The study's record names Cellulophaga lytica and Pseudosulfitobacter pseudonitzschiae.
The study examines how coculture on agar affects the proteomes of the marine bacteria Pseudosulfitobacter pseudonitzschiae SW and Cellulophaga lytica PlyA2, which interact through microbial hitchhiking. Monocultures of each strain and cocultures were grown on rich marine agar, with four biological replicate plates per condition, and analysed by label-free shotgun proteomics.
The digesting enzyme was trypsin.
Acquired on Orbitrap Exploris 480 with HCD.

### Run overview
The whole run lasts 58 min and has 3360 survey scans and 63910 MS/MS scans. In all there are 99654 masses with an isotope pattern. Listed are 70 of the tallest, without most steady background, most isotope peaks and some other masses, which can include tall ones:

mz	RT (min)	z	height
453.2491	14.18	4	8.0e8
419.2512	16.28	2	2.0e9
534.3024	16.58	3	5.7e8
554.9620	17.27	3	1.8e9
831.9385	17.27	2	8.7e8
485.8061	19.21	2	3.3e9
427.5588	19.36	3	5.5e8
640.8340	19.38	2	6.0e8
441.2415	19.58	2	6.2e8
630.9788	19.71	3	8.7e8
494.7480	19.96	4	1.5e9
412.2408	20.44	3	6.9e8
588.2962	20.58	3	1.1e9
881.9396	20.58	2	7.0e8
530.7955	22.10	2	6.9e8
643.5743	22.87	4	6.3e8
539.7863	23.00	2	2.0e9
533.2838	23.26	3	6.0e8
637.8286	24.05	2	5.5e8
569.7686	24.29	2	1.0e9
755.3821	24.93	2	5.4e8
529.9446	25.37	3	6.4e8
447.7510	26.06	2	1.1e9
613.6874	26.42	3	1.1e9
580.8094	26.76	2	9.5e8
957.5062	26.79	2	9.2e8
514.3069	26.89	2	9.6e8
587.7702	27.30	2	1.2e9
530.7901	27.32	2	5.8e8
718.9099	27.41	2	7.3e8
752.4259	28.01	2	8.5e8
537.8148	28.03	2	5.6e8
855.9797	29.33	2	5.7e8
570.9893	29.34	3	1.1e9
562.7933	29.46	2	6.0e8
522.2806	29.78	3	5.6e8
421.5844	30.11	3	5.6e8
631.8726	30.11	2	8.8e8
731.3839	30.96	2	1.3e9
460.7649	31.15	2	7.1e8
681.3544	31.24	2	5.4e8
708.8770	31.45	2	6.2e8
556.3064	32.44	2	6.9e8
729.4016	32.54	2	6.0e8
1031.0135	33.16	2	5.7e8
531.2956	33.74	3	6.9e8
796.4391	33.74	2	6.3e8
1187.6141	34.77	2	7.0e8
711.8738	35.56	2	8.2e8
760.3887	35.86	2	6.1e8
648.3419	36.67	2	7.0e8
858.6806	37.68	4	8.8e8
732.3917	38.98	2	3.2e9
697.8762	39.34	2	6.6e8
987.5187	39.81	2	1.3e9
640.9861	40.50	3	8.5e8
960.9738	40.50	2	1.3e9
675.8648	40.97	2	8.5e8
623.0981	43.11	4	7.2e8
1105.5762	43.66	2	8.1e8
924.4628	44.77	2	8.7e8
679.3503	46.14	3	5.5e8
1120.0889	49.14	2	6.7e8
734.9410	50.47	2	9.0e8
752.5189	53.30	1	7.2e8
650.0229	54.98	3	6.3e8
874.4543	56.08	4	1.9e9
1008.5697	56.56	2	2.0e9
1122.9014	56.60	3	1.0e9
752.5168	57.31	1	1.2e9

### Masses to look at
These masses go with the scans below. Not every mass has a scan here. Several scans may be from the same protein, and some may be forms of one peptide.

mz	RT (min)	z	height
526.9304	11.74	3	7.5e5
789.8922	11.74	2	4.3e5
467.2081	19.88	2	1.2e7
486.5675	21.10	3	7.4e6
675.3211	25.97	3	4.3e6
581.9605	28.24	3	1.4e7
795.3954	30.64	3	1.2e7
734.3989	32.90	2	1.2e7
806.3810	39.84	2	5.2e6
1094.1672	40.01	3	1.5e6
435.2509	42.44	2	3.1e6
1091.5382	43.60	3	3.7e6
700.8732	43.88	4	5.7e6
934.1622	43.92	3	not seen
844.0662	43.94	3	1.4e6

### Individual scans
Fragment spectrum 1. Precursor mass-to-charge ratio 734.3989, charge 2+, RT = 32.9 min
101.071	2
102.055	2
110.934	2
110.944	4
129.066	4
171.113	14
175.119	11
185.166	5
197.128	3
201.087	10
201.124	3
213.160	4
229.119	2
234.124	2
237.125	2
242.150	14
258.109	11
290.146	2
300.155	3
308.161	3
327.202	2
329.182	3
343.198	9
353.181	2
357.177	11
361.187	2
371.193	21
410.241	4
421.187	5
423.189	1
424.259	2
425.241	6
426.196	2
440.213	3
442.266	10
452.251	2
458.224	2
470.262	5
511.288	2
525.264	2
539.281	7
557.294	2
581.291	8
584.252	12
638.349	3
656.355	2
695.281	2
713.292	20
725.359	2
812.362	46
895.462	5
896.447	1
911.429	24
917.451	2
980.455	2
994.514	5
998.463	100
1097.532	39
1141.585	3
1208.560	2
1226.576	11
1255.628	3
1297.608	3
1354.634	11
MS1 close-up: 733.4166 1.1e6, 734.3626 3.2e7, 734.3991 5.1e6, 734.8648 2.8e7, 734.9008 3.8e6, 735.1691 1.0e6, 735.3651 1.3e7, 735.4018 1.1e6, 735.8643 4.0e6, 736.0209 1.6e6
Best hit: IVNFVNSLPYSSK (90%)
Protein: asparagine synthase (glutamine-hydrolyzing) (Celly_2625, F0R9U7)
Interpreted peaks:
101.071	2	?
102.055	2	?
110.934	2	?
110.944	4	?
129.066	4	?
171.113	14	?
175.119	11	?
185.166	5	a2
197.128	3	?
201.087	10	?
201.124	3	?
213.160	4	b2
229.119	2	?
234.124	2	?
237.125	2	?
242.150	14	?
258.109	11	?
290.146	2	?
300.155	3	?
308.161	3	?
327.202	2	b3
329.182	3	?
343.198	9	?
353.181	2	?
357.177	11	?
361.187	2	?
371.193	21	?
410.241	4	?
421.187	5	?
423.189	1	?
424.259	2	?
425.241	6	?
426.196	2	?
440.213	3	?
442.266	10	?
452.251	2	?
458.224	2	?
470.262	5	?
511.288	2	?
525.264	2	?
539.281	7	?
557.294	2	?
581.291	8	y5
584.252	12	?
638.349	3	?
656.355	2	?
695.281	2	?
713.292	20	?
725.359	2	?
812.362	46	?
895.462	5	?
896.447	1	?
911.429	24	?
917.451	2	?
980.455	2	?
994.514	5	y9
998.463	100	?
1097.532	39	?
1141.585	3	y10
1208.560	2	?
1226.576	11	?
1255.628	3	y11
1297.608	3	?
1354.634	11	?
Likely co-fragmented peptide: LGAEVSVVEYMDR (2+, m/z 734.36): b2 171.113, y1 175.119, b3 242.150, y2 290.146, b4 371.193, y3 421.187, b5 470.262, b6 557.294, y4 584.252, b7 656.355, y5 713.292, y6 812.362, y7 911.429, y8 998.463, y9 1097.532, y10 1226.576, y11 1297.608, y12 1354.634

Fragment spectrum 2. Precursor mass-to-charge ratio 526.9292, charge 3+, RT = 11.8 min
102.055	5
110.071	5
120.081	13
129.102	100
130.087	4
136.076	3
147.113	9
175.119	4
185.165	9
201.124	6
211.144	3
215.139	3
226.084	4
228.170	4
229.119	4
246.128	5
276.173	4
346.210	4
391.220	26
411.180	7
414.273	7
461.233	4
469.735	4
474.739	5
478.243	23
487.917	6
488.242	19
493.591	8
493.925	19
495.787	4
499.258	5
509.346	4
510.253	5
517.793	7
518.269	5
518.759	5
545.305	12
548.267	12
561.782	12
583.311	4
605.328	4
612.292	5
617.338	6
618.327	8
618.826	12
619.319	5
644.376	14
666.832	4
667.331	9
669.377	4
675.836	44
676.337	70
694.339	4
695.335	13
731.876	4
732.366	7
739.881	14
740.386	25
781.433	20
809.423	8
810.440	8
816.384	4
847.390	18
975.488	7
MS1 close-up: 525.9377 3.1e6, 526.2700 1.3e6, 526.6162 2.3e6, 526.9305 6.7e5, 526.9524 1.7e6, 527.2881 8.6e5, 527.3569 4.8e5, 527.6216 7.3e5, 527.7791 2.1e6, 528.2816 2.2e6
Best hit: IVKGENNEFSDAQK (85%); or something else (15%)
Protein: asparagine synthase (glutamine-hydrolyzing) (Celly_2625, F0R9U7)
Interpreted peaks:
102.055	5	immonium E
110.071	5	?
120.081	13	immonium F
129.102	100	y1-18
130.087	4	y1-17
136.076	3	?
147.113	9	y1
175.119	4	?
185.165	9	a2
201.124	6	?
211.144	3	?
215.139	3	?
226.084	4	?
228.170	4	?
229.119	4	?
246.128	5	?
276.173	4	?
346.210	4	y3
391.220	26	?
411.180	7	?
414.273	7	?
461.233	4	y4
469.735	4	?
474.739	5	?
478.243	23	?
487.917	6	?
488.242	19	?
493.591	8	?
493.925	19	?
495.787	4	?
499.258	5	?
509.346	4	?
510.253	5	?
517.793	7	?
518.269	5	?
518.759	5	?
545.305	12	?
548.267	12	y5
561.782	12	?
583.311	4	?
605.328	4	?
612.292	5	?
617.338	6	?
618.327	8	?
618.826	12	?
619.319	5	?
644.376	14	?
666.832	4	?
667.331	9	?
669.377	4	?
675.836	44	?
676.337	70	?
694.339	4	?
695.335	13	y6
731.876	4	?
732.366	7	?
739.881	14	?
740.386	25	?
781.433	20	?
809.423	8	?
810.440	8	?
816.384	4	?
847.390	18	?
975.488	7	?

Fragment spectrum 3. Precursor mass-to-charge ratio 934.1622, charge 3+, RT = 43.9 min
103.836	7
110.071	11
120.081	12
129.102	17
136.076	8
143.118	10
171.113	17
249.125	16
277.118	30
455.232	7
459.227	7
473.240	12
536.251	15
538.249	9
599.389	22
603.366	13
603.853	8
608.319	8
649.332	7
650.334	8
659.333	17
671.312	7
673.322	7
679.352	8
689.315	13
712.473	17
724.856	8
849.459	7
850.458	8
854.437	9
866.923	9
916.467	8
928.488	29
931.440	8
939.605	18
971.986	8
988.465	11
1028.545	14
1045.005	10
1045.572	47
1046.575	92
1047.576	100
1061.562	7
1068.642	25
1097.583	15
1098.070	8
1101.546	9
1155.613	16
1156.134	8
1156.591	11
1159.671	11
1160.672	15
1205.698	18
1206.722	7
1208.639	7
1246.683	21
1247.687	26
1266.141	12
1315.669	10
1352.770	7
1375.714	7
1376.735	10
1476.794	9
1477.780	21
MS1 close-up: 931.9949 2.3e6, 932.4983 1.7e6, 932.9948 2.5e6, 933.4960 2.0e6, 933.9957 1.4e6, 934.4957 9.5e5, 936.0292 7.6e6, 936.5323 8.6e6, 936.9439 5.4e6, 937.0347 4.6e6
Best hit: KLDNHAQYLYAMFHENILPTLLR (90%)
Protein: asparagine synthase (glutamine-hydrolyzing) (Celly_2625, F0R9U7)
Interpreted peaks:
103.836	7	?
110.071	11	immonium H
120.081	12	immonium F
129.102	17	?
136.076	8	immonium Y
143.118	10	?
171.113	17	?
249.125	16	?
277.118	30	?
455.232	7	?
459.227	7	?
473.240	12	?
536.251	15	?
538.249	9	?
599.389	22	y5
603.366	13	?
603.853	8	?
608.319	8	b5
649.332	7	?
650.334	8	b11-18^2
659.333	17	b11^2
671.312	7	?
673.322	7	?
679.352	8	b6
689.315	13	?
712.473	17	y6
724.856	8	b12^2
849.459	7	?
850.458	8	y14-18^2
854.437	9	?
866.923	9	b14^2
916.467	8	?
928.488	29	precursor-17^3
931.440	8	b15^2
939.605	18	y8
971.986	8	?
988.465	11	b16^2
1028.545	14	?
1045.005	10	b17^2
1045.572	47	?
1046.575	92	?
1047.576	100	?
1061.562	7	y17^2
1068.642	25	y9
1097.583	15	?
1098.070	8	?
1101.546	9	b18^2
1155.613	16	?
1156.134	8	?
1156.591	11	?
1159.671	11	?
1160.672	15	?
1205.698	18	y10
1206.722	7	?
1208.639	7	?
1246.683	21	?
1247.687	26	?
1266.141	12	?
1315.669	10	?
1352.770	7	y11
1375.714	7	?
1376.735	10	?
1476.794	9	?
1477.780	21	?

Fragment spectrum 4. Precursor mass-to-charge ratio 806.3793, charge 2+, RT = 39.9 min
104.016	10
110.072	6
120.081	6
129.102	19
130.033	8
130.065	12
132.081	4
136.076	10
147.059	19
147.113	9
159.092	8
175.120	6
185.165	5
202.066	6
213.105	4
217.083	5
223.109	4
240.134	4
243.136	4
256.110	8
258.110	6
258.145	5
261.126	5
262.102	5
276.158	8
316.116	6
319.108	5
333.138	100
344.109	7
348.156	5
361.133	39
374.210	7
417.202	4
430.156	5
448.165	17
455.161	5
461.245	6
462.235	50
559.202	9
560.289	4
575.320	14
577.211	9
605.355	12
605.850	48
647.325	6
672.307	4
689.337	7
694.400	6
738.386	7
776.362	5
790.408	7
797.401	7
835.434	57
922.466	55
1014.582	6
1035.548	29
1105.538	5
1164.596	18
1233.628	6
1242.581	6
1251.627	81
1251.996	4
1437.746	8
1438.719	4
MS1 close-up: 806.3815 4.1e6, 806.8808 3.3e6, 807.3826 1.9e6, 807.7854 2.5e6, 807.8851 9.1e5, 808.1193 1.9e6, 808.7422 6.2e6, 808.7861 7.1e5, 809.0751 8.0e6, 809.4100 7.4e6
Best hit: C[+71.0371]WSELSPYIWEK (90%)
Protein: asparagine synthase (glutamine-hydrolyzing) (Celly_2625, F0R9U7)
Interpreted peaks:
104.016	10	?
110.072	6	?
120.081	6	?
129.102	19	y1-18
130.033	8	?
130.065	12	?
132.081	4	?
136.076	10	immonium Y
147.059	19	a1
147.113	9	y1
159.092	8	immonium W
175.120	6	?
185.165	5	?
202.066	6	?
213.105	4	?
217.083	5	int. SE
223.109	4	?
240.134	4	?
243.136	4	int. EL
256.110	8	?
258.110	6	?
258.145	5	y2-18
261.126	5	int. PY
262.102	5	?
276.158	8	y2
316.116	6	?
319.108	5	?
333.138	100	a2
344.109	7	?
348.156	5	int. SPY
361.133	39	b2
374.210	7	int. PYI
417.202	4	int. SELS
430.156	5	b3-18
448.165	17	b3
455.161	5	?
461.245	6	?
462.235	50	y3
559.202	9	b4-18
560.289	4	int. PYIW
575.320	14	y4
577.211	9	b4
605.355	12	?
605.850	48	?
647.325	6	?
672.307	4	?
689.337	7	?
694.400	6	?
738.386	7	y5
776.362	5	?
790.408	7	?
797.401	7	?
835.434	57	y6
922.466	55	y7
1014.582	6	?
1035.548	29	y8
1105.538	5	?
1164.596	18	y9
1233.628	6	?
1242.581	6	?
1251.627	81	y10
1251.996	4	?
1437.746	8	?
1438.719	4	?

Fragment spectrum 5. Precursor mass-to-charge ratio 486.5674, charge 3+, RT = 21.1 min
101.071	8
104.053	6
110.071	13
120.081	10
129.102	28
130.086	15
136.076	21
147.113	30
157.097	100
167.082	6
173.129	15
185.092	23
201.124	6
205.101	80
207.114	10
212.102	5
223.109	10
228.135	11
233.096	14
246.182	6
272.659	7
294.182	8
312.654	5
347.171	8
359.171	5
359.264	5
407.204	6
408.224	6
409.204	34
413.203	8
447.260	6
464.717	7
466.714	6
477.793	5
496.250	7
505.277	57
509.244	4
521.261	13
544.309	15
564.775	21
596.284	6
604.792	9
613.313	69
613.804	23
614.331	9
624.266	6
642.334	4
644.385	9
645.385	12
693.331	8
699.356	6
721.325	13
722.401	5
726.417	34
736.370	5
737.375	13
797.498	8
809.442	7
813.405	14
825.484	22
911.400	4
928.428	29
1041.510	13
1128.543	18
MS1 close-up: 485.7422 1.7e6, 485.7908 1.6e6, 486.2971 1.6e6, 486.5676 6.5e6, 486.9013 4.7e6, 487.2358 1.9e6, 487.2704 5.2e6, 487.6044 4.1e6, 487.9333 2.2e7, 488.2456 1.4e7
Best hit: TMPSIDNGHPNFK (99%)
Protein: asparagine synthase (glutamine-hydrolyzing) (Celly_2625, F0R9U7)
Interpreted peaks:
101.071	8	?
104.053	6	immonium M
110.071	13	immonium H
120.081	10	immonium F
129.102	28	y1-18
130.086	15	y1-17
136.076	21	?
147.113	30	y1
157.097	100	int. PS-28
167.082	6	int. PS-18
173.129	15	int. SI-28
185.092	23	int. PS
201.124	6	int. SI
205.101	80	a2
207.114	10	?
212.102	5	int. PN
223.109	10	?
228.135	11	?
233.096	14	b2
246.182	6	?
272.659	7	?
294.182	8	y2
312.654	5	?
347.171	8	?
359.171	5	int. PNF
359.264	5	?
407.204	6	y7^2
408.224	6	y3
409.204	34	y11^3
413.203	8	int. PSID
447.260	6	?
464.717	7	y8^2
466.714	6	?
477.793	5	?
496.250	7	?
505.277	57	y4
509.244	4	?
521.261	13	y9^2
544.309	15	?
564.775	21	y10^2
596.284	6	?
604.792	9	y11-17^2
613.313	69	?
613.804	23	?
614.331	9	?
624.266	6	?
642.334	4	y5
644.385	9	?
645.385	12	?
693.331	8	?
699.356	6	y6
721.325	13	?
722.401	5	?
726.417	34	?
736.370	5	?
737.375	13	?
797.498	8	?
809.442	7	?
813.405	14	y7
825.484	22	?
911.400	4	y8-17
928.428	29	y8
1041.510	13	y9
1128.543	18	y10

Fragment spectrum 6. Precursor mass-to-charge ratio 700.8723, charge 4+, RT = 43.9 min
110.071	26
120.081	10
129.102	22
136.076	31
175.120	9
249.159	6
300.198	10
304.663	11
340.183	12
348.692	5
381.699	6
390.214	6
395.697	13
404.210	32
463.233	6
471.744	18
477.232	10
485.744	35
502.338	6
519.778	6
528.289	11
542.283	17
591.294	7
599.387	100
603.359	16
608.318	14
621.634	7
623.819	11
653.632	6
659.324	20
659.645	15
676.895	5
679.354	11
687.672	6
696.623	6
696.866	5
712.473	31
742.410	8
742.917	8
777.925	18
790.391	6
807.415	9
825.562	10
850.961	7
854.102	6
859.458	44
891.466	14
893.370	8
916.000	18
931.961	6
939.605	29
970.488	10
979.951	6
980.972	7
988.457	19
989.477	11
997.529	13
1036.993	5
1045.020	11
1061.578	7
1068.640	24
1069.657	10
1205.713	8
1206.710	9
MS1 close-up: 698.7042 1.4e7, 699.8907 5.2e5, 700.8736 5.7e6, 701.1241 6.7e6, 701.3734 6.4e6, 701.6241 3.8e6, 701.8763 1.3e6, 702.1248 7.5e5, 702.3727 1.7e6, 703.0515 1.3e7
The same neutral mass as scan 3, in a different charge state and at about the same time. Shared peaks include scan 3's b16^2, b17^2, y5, y6, y8, y9, y10 and y17^2.
Best hit: KLDNHAQYLYAMFHENILPTLLR (99%)
Protein: asparagine synthase (glutamine-hydrolyzing) (Celly_2625, F0R9U7)
Interpreted peaks:
110.071	26	immonium H
120.081	10	immonium F
129.102	22	?
136.076	31	immonium Y
175.120	9	y1
249.159	6	?
300.198	10	y5^2
304.663	11	b5^2
340.183	12	b6^2
348.692	5	?
381.699	6	?
390.214	6	?
395.697	13	b7-17^2
404.210	32	b7^2
463.233	6	?
471.744	18	?
477.232	10	b8-17^2
485.744	35	b8^2
502.338	6	y4
519.778	6	?
528.289	11	?
542.283	17	b9^2
591.294	7	b5-17
599.387	100	y5
603.359	16	y10^2
608.318	14	b5
621.634	7	?
623.819	11	b10^2
653.632	6	?
659.324	20	b11^2
659.645	15	?
676.895	5	y11^2
679.354	11	b6
687.672	6	?
696.623	6	precursor-17^4
696.866	5	?
712.473	31	y6
742.410	8	y12^2
742.917	8	y12^2 M+1
777.925	18	y13^2
790.391	6	b7-17
807.415	9	b7
825.562	10	y7
850.961	7	y14-17^2
854.102	6	?
859.458	44	y14^2
891.466	14	y22^3
893.370	8	?
916.000	18	y15^2
931.961	6	?
939.605	29	y8
970.488	10	b8
979.951	6	b16-17^2
980.972	7	?
988.457	19	b16^2
989.477	11	?
997.529	13	y16^2
1036.993	5	?
1045.020	11	b17^2
1061.578	7	y17^2
1068.640	24	y9
1069.657	10	?
1205.713	8	y10
1206.710	9	y10 M+1

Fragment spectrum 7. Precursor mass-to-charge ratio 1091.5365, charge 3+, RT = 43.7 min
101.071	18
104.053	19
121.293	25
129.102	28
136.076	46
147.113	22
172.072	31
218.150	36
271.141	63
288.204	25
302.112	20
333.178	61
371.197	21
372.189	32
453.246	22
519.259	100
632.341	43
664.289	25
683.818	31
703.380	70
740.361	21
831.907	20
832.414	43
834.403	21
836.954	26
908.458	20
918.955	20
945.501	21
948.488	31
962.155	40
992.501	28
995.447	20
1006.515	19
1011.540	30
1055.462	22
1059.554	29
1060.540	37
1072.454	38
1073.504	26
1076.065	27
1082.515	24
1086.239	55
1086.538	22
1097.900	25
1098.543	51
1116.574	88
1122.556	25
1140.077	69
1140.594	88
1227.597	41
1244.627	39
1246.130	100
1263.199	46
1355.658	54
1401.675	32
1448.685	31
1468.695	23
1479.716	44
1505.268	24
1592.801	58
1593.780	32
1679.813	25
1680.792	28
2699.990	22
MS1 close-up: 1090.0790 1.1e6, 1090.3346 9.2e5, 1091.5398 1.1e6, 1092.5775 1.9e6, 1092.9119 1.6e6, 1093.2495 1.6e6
Best hit: NGVTVTLDGHGADELLSGYQQGNLEALWDAK at M+1 (80%); or NGVTVTLDGHGADELLSGYQ[+0.9840]QGNLEALWDAK (15%)
Deamidation and a 13C precursor both add about 1 Da.
Protein: asparagine synthase (glutamine-hydrolyzing) (Celly_2625, F0R9U7)
Interpreted peaks for the leading candidate:
101.071	18	immonium Q
104.053	19	?
121.293	25	?
129.102	28	y1-18
136.076	46	immonium Y
147.113	22	y1
172.072	31	b2
218.150	36	y2
271.141	63	b3
288.204	25	?
302.112	20	int. WD
333.178	61	y3
371.197	21	?
372.189	32	b4
453.246	22	b5-18
519.259	100	y4
632.341	43	y5
664.289	25	?
683.818	31	b14^2
703.380	70	y6
740.361	21	b15^2
831.907	20	b17-17^2
832.414	43	y7
834.403	21	?
836.954	26	?
908.458	20	?
918.955	20	?
945.501	21	y8
948.488	31	?
962.155	40	?
992.501	28	?
995.447	20	?
1006.515	19	?
1011.540	30	?
1055.462	22	?
1059.554	29	y9
1060.540	37	?
1072.454	38	?
1073.504	26	?
1076.065	27	?
1082.515	24	?
1086.239	55	?
1086.538	22	?
1097.900	25	?
1098.543	51	?
1116.574	88	y10
1122.556	25	b12
1140.077	69	?
1140.594	88	?
1227.597	41	y11-17
1244.627	39	y11
1246.130	100	?
1263.199	46	?
1355.658	54	y12-17
1401.675	32	?
1448.685	31	?
1468.695	23	?
1479.716	44	b15
1505.268	24	?
1592.801	58	b16
1593.780	32	?
1679.813	25	b17
1680.792	28	?
2699.990	22	?

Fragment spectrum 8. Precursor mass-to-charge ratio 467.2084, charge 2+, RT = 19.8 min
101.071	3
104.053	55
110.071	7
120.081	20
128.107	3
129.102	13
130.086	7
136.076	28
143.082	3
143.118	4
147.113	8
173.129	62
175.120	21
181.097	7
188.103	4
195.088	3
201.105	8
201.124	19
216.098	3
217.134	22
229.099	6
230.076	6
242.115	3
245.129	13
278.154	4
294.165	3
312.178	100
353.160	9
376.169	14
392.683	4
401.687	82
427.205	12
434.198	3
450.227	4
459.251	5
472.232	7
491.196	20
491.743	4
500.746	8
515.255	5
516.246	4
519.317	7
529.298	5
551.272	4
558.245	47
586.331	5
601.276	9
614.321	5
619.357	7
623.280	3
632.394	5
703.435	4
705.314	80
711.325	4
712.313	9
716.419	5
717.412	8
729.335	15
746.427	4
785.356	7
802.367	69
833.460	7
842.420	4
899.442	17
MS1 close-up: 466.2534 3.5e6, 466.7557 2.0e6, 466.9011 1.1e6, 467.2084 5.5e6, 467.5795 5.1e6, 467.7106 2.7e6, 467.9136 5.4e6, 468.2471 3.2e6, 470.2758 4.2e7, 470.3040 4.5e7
Best hit: MPFMDHR (99%)
Protein: asparagine synthase (glutamine-hydrolyzing) (Celly_2625, F0R9U7)
Interpreted peaks:
101.071	3	?
104.053	55	immonium M
110.071	7	immonium H
120.081	20	immonium F
128.107	3	?
129.102	13	?
130.086	7	?
136.076	28	?
143.082	3	?
143.118	4	?
147.113	8	?
173.129	62	?
175.120	21	y1
181.097	7	?
188.103	4	?
195.088	3	?
201.105	8	a2
201.124	19	?
216.098	3	?
217.134	22	int. PF-28
229.099	6	b2
230.076	6	?
242.115	3	?
245.129	13	int. PF
278.154	4	?
294.165	3	y2-18
312.178	100	y2
353.160	9	y5^2
376.169	14	b3
392.683	4	y6-18^2
401.687	82	y6^2
427.205	12	y3
434.198	3	?
450.227	4	?
459.251	5	?
472.232	7	?
491.196	20	int. PFMD
491.743	4	?
500.746	8	?
515.255	5	?
516.246	4	?
519.317	7	?
529.298	5	?
551.272	4	?
558.245	47	y4
586.331	5	?
601.276	9	?
614.321	5	?
619.357	7	?
623.280	3	?
632.394	5	?
703.435	4	?
705.314	80	y5
711.325	4	?
712.313	9	?
716.419	5	?
717.412	8	?
729.335	15	?
746.427	4	?
785.356	7	?
802.367	69	y6
833.460	7	?
842.420	4	?
899.442	17	?
Likely co-fragmented peptide: SLVTTGIQEGHMK (3+, m/z 467.58): y1 147.113, b2 201.124, y2 278.154, y4 472.232, y5 601.276, y6 729.335, y7 842.420, y8 899.442

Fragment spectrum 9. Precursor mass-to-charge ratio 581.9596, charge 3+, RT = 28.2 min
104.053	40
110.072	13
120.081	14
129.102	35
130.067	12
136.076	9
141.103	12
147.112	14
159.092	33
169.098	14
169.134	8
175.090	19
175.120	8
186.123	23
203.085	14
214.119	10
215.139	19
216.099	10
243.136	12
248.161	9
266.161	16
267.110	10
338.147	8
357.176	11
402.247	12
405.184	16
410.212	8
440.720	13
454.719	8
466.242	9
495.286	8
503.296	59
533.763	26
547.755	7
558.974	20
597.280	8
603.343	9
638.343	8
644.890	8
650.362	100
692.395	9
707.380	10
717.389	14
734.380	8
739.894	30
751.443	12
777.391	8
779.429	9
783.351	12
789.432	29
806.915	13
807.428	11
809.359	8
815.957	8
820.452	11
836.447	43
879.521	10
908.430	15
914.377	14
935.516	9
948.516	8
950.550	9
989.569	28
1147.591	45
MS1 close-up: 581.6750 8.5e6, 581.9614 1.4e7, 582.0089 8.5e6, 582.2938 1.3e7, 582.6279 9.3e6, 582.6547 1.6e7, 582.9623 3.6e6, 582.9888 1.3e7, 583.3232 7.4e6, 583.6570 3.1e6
Best hit: NYDRYAMINSVEIR (45%); or something else (55%)
Protein: asparagine synthase (glutamine-hydrolyzing) (Celly_2625, F0R9U7), if the peptide is right
Interpreted peaks:
104.053	40	immonium M
110.072	13	?
120.081	14	?
129.102	35	?
130.067	12	?
136.076	9	immonium Y
141.103	12	?
147.112	14	?
159.092	33	?
169.098	14	?
169.134	8	?
175.090	19	?
175.120	8	y1
186.123	23	?
203.085	14	?
214.119	10	?
215.139	19	?
216.099	10	?
243.136	12	?
248.161	9	?
266.161	16	?
267.110	10	?
338.147	8	?
357.176	11	?
402.247	12	?
405.184	16	?
410.212	8	?
440.720	13	?
454.719	8	?
466.242	9	?
495.286	8	?
503.296	59	?
533.763	26	?
547.755	7	?
558.974	20	?
597.280	8	?
603.343	9	y5
638.343	8	?
644.890	8	?
650.362	100	?
692.395	9	?
707.380	10	?
717.389	14	y6
734.380	8	?
739.894	30	?
751.443	12	?
777.391	8	?
779.429	9	?
783.351	12	b6
789.432	29	?
806.915	13	?
807.428	11	?
809.359	8	?
815.957	8	?
820.452	11	?
836.447	43	?
879.521	10	?
908.430	15	?
914.377	14	b7
935.516	9	?
948.516	8	?
950.550	9	?
989.569	28	?
1147.591	45	?
Likely co-fragmented peptide: IENVIGKPLSPYAITK (3+, m/z 581.67): y1 147.112, b2 243.136, y2 248.161, b3 357.176, y6 692.395, y7 779.429, y9 989.569

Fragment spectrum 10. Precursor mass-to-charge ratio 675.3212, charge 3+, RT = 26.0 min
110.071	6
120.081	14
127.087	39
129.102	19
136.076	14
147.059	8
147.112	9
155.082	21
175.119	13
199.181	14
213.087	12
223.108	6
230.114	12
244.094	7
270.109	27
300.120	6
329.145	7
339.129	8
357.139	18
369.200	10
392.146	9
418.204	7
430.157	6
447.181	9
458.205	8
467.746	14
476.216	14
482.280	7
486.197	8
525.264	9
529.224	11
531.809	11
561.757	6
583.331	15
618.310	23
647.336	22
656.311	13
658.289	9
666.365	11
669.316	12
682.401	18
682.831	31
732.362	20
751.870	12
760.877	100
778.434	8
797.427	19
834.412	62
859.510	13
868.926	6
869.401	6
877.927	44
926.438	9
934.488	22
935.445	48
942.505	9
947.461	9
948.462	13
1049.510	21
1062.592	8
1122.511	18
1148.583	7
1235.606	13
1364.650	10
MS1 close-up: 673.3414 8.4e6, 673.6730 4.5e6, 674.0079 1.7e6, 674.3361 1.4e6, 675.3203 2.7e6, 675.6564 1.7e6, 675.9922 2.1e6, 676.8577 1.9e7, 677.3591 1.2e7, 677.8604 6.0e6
Best hit: GPDSFGVESVDHDVTLGHR (99%)
Protein: asparagine synthase (glutamine-hydrolyzing) (Celly_2625, F0R9U7)
Interpreted peaks:
110.071	6	immonium H
120.081	14	immonium F
127.087	39	a2
129.102	19	?
136.076	14	?
147.059	8	?
147.112	9	?
155.082	21	b2
175.119	13	y1
199.181	14	?
213.087	12	int. PD
223.108	6	?
230.114	12	?
244.094	7	?
270.109	27	b3
300.120	6	int. PDS
329.145	7	a4
339.129	8	b4-18
357.139	18	b4
369.200	10	y3
392.146	9	?
418.204	7	?
430.157	6	?
447.181	9	?
458.205	8	?
467.746	14	y8^2
476.216	14	?
482.280	7	y4
486.197	8	b5-18
525.264	9	y9^2
529.224	11	?
531.809	11	?
561.757	6	?
583.331	15	y5
618.310	23	y11^2
647.336	22	?
656.311	13	y18^3
658.289	9	?
666.365	11	?
669.316	12	precursor-18^3
682.401	18	y6
682.831	31	y12^2
732.362	20	y13^2
751.870	12	y14-18^2
760.877	100	y14^2
778.434	8	?
797.427	19	y7
834.412	62	y15^2
859.510	13	?
868.926	6	y16-18^2
869.401	6	?
877.927	44	y16^2
926.438	9	y17-18^2
934.488	22	y8
935.445	48	y17^2
942.505	9	?
947.461	9	?
948.462	13	?
1049.510	21	y9
1062.592	8	?
1122.511	18	?
1148.583	7	y10
1235.606	13	y11
1364.650	10	y12

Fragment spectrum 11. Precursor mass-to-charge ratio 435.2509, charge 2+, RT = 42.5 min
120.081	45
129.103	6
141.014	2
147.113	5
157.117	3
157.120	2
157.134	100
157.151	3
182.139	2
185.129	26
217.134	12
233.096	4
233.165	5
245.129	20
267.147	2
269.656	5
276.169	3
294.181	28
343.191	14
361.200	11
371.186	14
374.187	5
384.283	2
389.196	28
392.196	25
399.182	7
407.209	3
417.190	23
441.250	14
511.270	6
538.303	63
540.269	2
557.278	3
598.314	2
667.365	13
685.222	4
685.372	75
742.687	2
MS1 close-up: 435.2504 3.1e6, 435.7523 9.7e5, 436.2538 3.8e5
Best hit: AIFPFFK (99%)
Protein: asparagine synthase (glutamine-hydrolyzing) (Celly_2625, F0R9U7)
Interpreted peaks:
120.081	45	immonium F
129.103	6	y1-18
141.014	2	?
147.113	5	y1
157.117	3	?
157.120	2	?
157.134	100	a2
157.151	3	?
182.139	2	?
185.129	26	b2
217.134	12	int. FP-28
233.096	4	?
233.165	5	?
245.129	20	int. FP
267.147	2	?
269.656	5	y4^2
276.169	3	y2-18
294.181	28	y2
343.191	14	y5^2
361.200	11	?
371.186	14	?
374.187	5	?
384.283	2	?
389.196	28	?
392.196	25	int. FPF
399.182	7	?
407.209	3	?
417.190	23	?
441.250	14	y3
511.270	6	?
538.303	63	y4
540.269	2	?
557.278	3	?
598.314	2	?
667.365	13	?
685.222	4	?
685.372	75	y5
742.687	2	?

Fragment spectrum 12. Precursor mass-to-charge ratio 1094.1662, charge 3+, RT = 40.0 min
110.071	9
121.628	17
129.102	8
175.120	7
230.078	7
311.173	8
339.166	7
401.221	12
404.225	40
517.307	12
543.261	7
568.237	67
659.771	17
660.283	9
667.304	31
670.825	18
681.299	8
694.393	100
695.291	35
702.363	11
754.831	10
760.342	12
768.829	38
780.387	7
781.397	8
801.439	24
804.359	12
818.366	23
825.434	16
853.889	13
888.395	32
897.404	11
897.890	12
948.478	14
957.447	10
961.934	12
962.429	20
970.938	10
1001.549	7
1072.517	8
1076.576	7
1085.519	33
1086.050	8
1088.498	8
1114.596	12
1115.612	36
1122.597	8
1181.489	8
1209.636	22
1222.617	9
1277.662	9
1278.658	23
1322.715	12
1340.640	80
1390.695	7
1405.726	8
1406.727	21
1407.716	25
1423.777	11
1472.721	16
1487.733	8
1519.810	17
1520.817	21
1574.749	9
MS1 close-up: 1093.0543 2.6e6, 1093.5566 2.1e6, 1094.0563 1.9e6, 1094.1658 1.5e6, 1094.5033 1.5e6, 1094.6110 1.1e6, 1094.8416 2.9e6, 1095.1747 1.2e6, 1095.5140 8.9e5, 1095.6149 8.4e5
Best hit: DNGSYSKDWQHAFVASFPGTPLDESYYAK (90%)
Protein: asparagine synthase (glutamine-hydrolyzing) (Celly_2625, F0R9U7)
Interpreted peaks:
110.071	9	immonium H
121.628	17	?
129.102	8	y1-18
175.120	7	?
230.078	7	b2
311.173	8	?
339.166	7	?
401.221	12	?
404.225	40	?
517.307	12	?
543.261	7	y9^2
568.237	67	?
659.771	17	b11^2
660.283	9	?
667.304	31	?
670.825	18	y12^2
681.299	8	?
694.393	100	?
695.291	35	b12^2
702.363	11	?
754.831	10	?
760.342	12	y6
768.829	38	b13^2
780.387	7	?
781.397	8	?
801.439	24	?
804.359	12	?
818.366	23	b14^2
825.434	16	?
853.889	13	b15^2
888.395	32	b16-18^2
897.404	11	b16^2
897.890	12	?
948.478	14	?
957.447	10	?
961.934	12	b17-18^2
962.429	20	b17-17^2
970.938	10	b17^2
1001.549	7	?
1072.517	8	?
1076.576	7	?
1085.519	33	y9
1086.050	8	?
1088.498	8	precursor-17^3
1114.596	12	?
1115.612	36	?
1122.597	8	?
1181.489	8	b10
1209.636	22	?
1222.617	9	?
1277.662	9	?
1278.658	23	?
1322.715	12	?
1340.640	80	y12
1390.695	7	?
1405.726	8	?
1406.727	21	?
1407.716	25	?
1423.777	11	?
1472.721	16	?
1487.733	8	y13
1519.810	17	?
1520.817	21	?
1574.749	9	y14

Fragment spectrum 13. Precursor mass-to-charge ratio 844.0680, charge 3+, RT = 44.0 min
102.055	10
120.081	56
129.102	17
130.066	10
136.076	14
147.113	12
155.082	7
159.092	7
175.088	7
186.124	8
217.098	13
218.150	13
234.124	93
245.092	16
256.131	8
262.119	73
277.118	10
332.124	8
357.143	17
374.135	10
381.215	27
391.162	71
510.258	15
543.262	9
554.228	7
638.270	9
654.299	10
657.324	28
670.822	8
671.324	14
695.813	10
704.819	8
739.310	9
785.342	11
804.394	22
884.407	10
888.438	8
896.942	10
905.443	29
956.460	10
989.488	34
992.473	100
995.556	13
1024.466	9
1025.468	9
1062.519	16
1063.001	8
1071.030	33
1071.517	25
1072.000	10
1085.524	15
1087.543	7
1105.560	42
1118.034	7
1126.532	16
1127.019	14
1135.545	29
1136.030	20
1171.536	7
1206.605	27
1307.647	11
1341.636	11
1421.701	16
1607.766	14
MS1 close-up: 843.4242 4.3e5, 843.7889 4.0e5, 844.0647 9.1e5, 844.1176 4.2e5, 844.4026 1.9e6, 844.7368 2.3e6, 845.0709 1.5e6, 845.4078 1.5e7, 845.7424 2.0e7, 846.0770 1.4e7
Best hit: DWQHAFVASFPGTPLDESYYAK at M+1 (90%)
Protein: asparagine synthase (glutamine-hydrolyzing) (Celly_2625, F0R9U7)
Interpreted peaks:
102.055	10	immonium E
120.081	56	immonium F
129.102	17	y1-18
130.066	10	?
136.076	14	immonium Y
147.113	12	y1
155.082	7	?
159.092	7	immonium W
175.088	7	?
186.124	8	?
217.098	13	?
218.150	13	y2
234.124	93	?
245.092	16	?
256.131	8	?
262.119	73	?
277.118	10	?
332.124	8	?
357.143	17	?
374.135	10	?
381.215	27	y3
391.162	71	?
510.258	15	?
543.262	9	y9^2
554.228	7	?
638.270	9	b5
654.299	10	?
657.324	28	?
670.822	8	y12^2
671.324	14	y12^2 M+1
695.813	10	?
704.819	8	?
739.310	9	?
785.342	11	b6
804.394	22	?
884.407	10	b7
888.438	8	?
896.942	10	?
905.443	29	?
956.460	10	?
989.488	34	?
992.473	100	?
995.556	13	?
1024.466	9	b9-18
1025.468	9	b9-18 M+1
1062.519	16	?
1063.001	8	?
1071.030	33	?
1071.517	25	?
1072.000	10	?
1085.524	15	y9
1087.543	7	?
1105.560	42	?
1118.034	7	?
1126.532	16	?
1127.019	14	?
1135.545	29	?
1136.030	20	?
1171.536	7	b10-18
1206.605	27	?
1307.647	11	?
1341.636	11	?
1421.701	16	?
1607.766	14	?

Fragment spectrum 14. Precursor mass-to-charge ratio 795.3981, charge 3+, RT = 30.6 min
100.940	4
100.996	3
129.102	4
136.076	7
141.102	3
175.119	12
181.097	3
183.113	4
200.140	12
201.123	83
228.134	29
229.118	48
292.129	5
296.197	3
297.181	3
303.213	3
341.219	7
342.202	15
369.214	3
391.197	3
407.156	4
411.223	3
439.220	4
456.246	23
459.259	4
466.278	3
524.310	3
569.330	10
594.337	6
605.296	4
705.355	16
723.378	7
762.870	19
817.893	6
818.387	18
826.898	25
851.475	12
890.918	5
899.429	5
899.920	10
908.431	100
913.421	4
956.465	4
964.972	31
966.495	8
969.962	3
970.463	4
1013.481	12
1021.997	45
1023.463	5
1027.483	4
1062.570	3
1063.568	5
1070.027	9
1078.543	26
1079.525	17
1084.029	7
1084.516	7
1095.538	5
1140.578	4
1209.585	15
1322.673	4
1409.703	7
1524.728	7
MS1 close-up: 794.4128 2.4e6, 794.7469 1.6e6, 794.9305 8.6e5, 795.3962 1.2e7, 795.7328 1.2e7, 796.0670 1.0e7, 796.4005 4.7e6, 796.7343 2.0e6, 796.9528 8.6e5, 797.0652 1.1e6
Best hit: DILNIYQDSINEDKEQYKR (99%)
Protein: asparagine synthase (glutamine-hydrolyzing) (Celly_2625, F0R9U7)
Interpreted peaks:
100.940	4	?
100.996	3	?
129.102	4	?
136.076	7	immonium Y
141.102	3	?
175.119	12	y1
181.097	3	?
183.113	4	?
200.140	12	int. LN-28
201.123	83	a2
228.134	29	int. LN
229.118	48	b2
292.129	5	int. YQ
296.197	3	?
297.181	3	?
303.213	3	y2
341.219	7	int. ILN
342.202	15	b3
369.214	3	?
391.197	3	int. NIY
407.156	4	int. YQD
411.223	3	?
439.220	4	b4-17
456.246	23	b4
459.259	4	?
466.278	3	y3
524.310	3	?
569.330	10	b5
594.337	6	y4
605.296	4	y9^2
705.355	16	y11^2
723.378	7	y5
762.870	19	y12^2
817.893	6	y13-18^2
818.387	18	y13-17^2
826.898	25	y13^2
851.475	12	y6
890.918	5	?
899.429	5	y14-18^2
899.920	10	y14-17^2
908.431	100	y14^2
913.421	4	?
956.465	4	y15-17^2
964.972	31	y15^2
966.495	8	y7
969.962	3	?
970.463	4	?
1013.481	12	y16-17^2
1021.997	45	y16^2
1023.463	5	?
1027.483	4	?
1062.570	3	?
1063.568	5	?
1070.027	9	y17-17^2
1078.543	26	y17^2
1079.525	17	?
1084.029	7	?
1084.516	7	?
1095.538	5	y8
1140.578	4	?
1209.585	15	y9
1322.673	4	y10
1409.703	7	y11
1524.728	7	y12

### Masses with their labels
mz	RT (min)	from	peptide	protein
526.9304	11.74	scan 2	IVKGENNEFSDAQK	asparagine synthase (glutamine-hydrolyzing) (F0R9U7)
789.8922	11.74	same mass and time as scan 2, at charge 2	IVKGENNEFSDAQK	asparagine synthase (glutamine-hydrolyzing) (F0R9U7)
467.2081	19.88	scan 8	MPFMDHR	asparagine synthase (glutamine-hydrolyzing) (F0R9U7)
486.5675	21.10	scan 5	TMPSIDNGHPNFK	asparagine synthase (glutamine-hydrolyzing) (F0R9U7)
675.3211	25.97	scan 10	GPDSFGVESVDHDVTLGHR	asparagine synthase (glutamine-hydrolyzing) (F0R9U7)
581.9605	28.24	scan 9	NYDRYAMINSVEIR (only a guess)	asparagine synthase (glutamine-hydrolyzing) (F0R9U7), if the peptide is right
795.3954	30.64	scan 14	DILNIYQDSINEDKEQYKR	asparagine synthase (glutamine-hydrolyzing) (F0R9U7)
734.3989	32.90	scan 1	IVNFVNSLPYSSK	asparagine synthase (glutamine-hydrolyzing) (F0R9U7)
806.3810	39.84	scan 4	C[+71.0371]WSELSPYIWEK	asparagine synthase (glutamine-hydrolyzing) (F0R9U7)
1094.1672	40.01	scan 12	DNGSYSKDWQHAFVASFPGTPLDESYYAK	asparagine synthase (glutamine-hydrolyzing) (F0R9U7)
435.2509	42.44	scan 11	AIFPFFK	asparagine synthase (glutamine-hydrolyzing) (F0R9U7)
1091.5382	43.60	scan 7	NGVTVTLDGHGADELLSGYQQGNLEALWDAK at M+1 (uncertain)	asparagine synthase (glutamine-hydrolyzing) (F0R9U7)
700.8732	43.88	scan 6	KLDNHAQYLYAMFHENILPTLLR	asparagine synthase (glutamine-hydrolyzing) (F0R9U7)
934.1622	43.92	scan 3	KLDNHAQYLYAMFHENILPTLLR	asparagine synthase (glutamine-hydrolyzing) (F0R9U7)
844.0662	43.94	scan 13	DWQHAFVASFPGTPLDESYYAK at M+1	asparagine synthase (glutamine-hydrolyzing) (F0R9U7)

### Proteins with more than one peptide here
- Scans 1, 2, 3, 4, 5, 6, 7, 8, 10, 11, 12, 13 and 14: 12 peptides of asparagine synthase (glutamine-hydrolyzing) (Celly_2625, F0R9U7). These scans cover residues 27-45, 161-167, 279-307, 359-389, 397-415, 438-473, 488-507 and 582-607 of its 618 residues. Scan 9 may belong here too.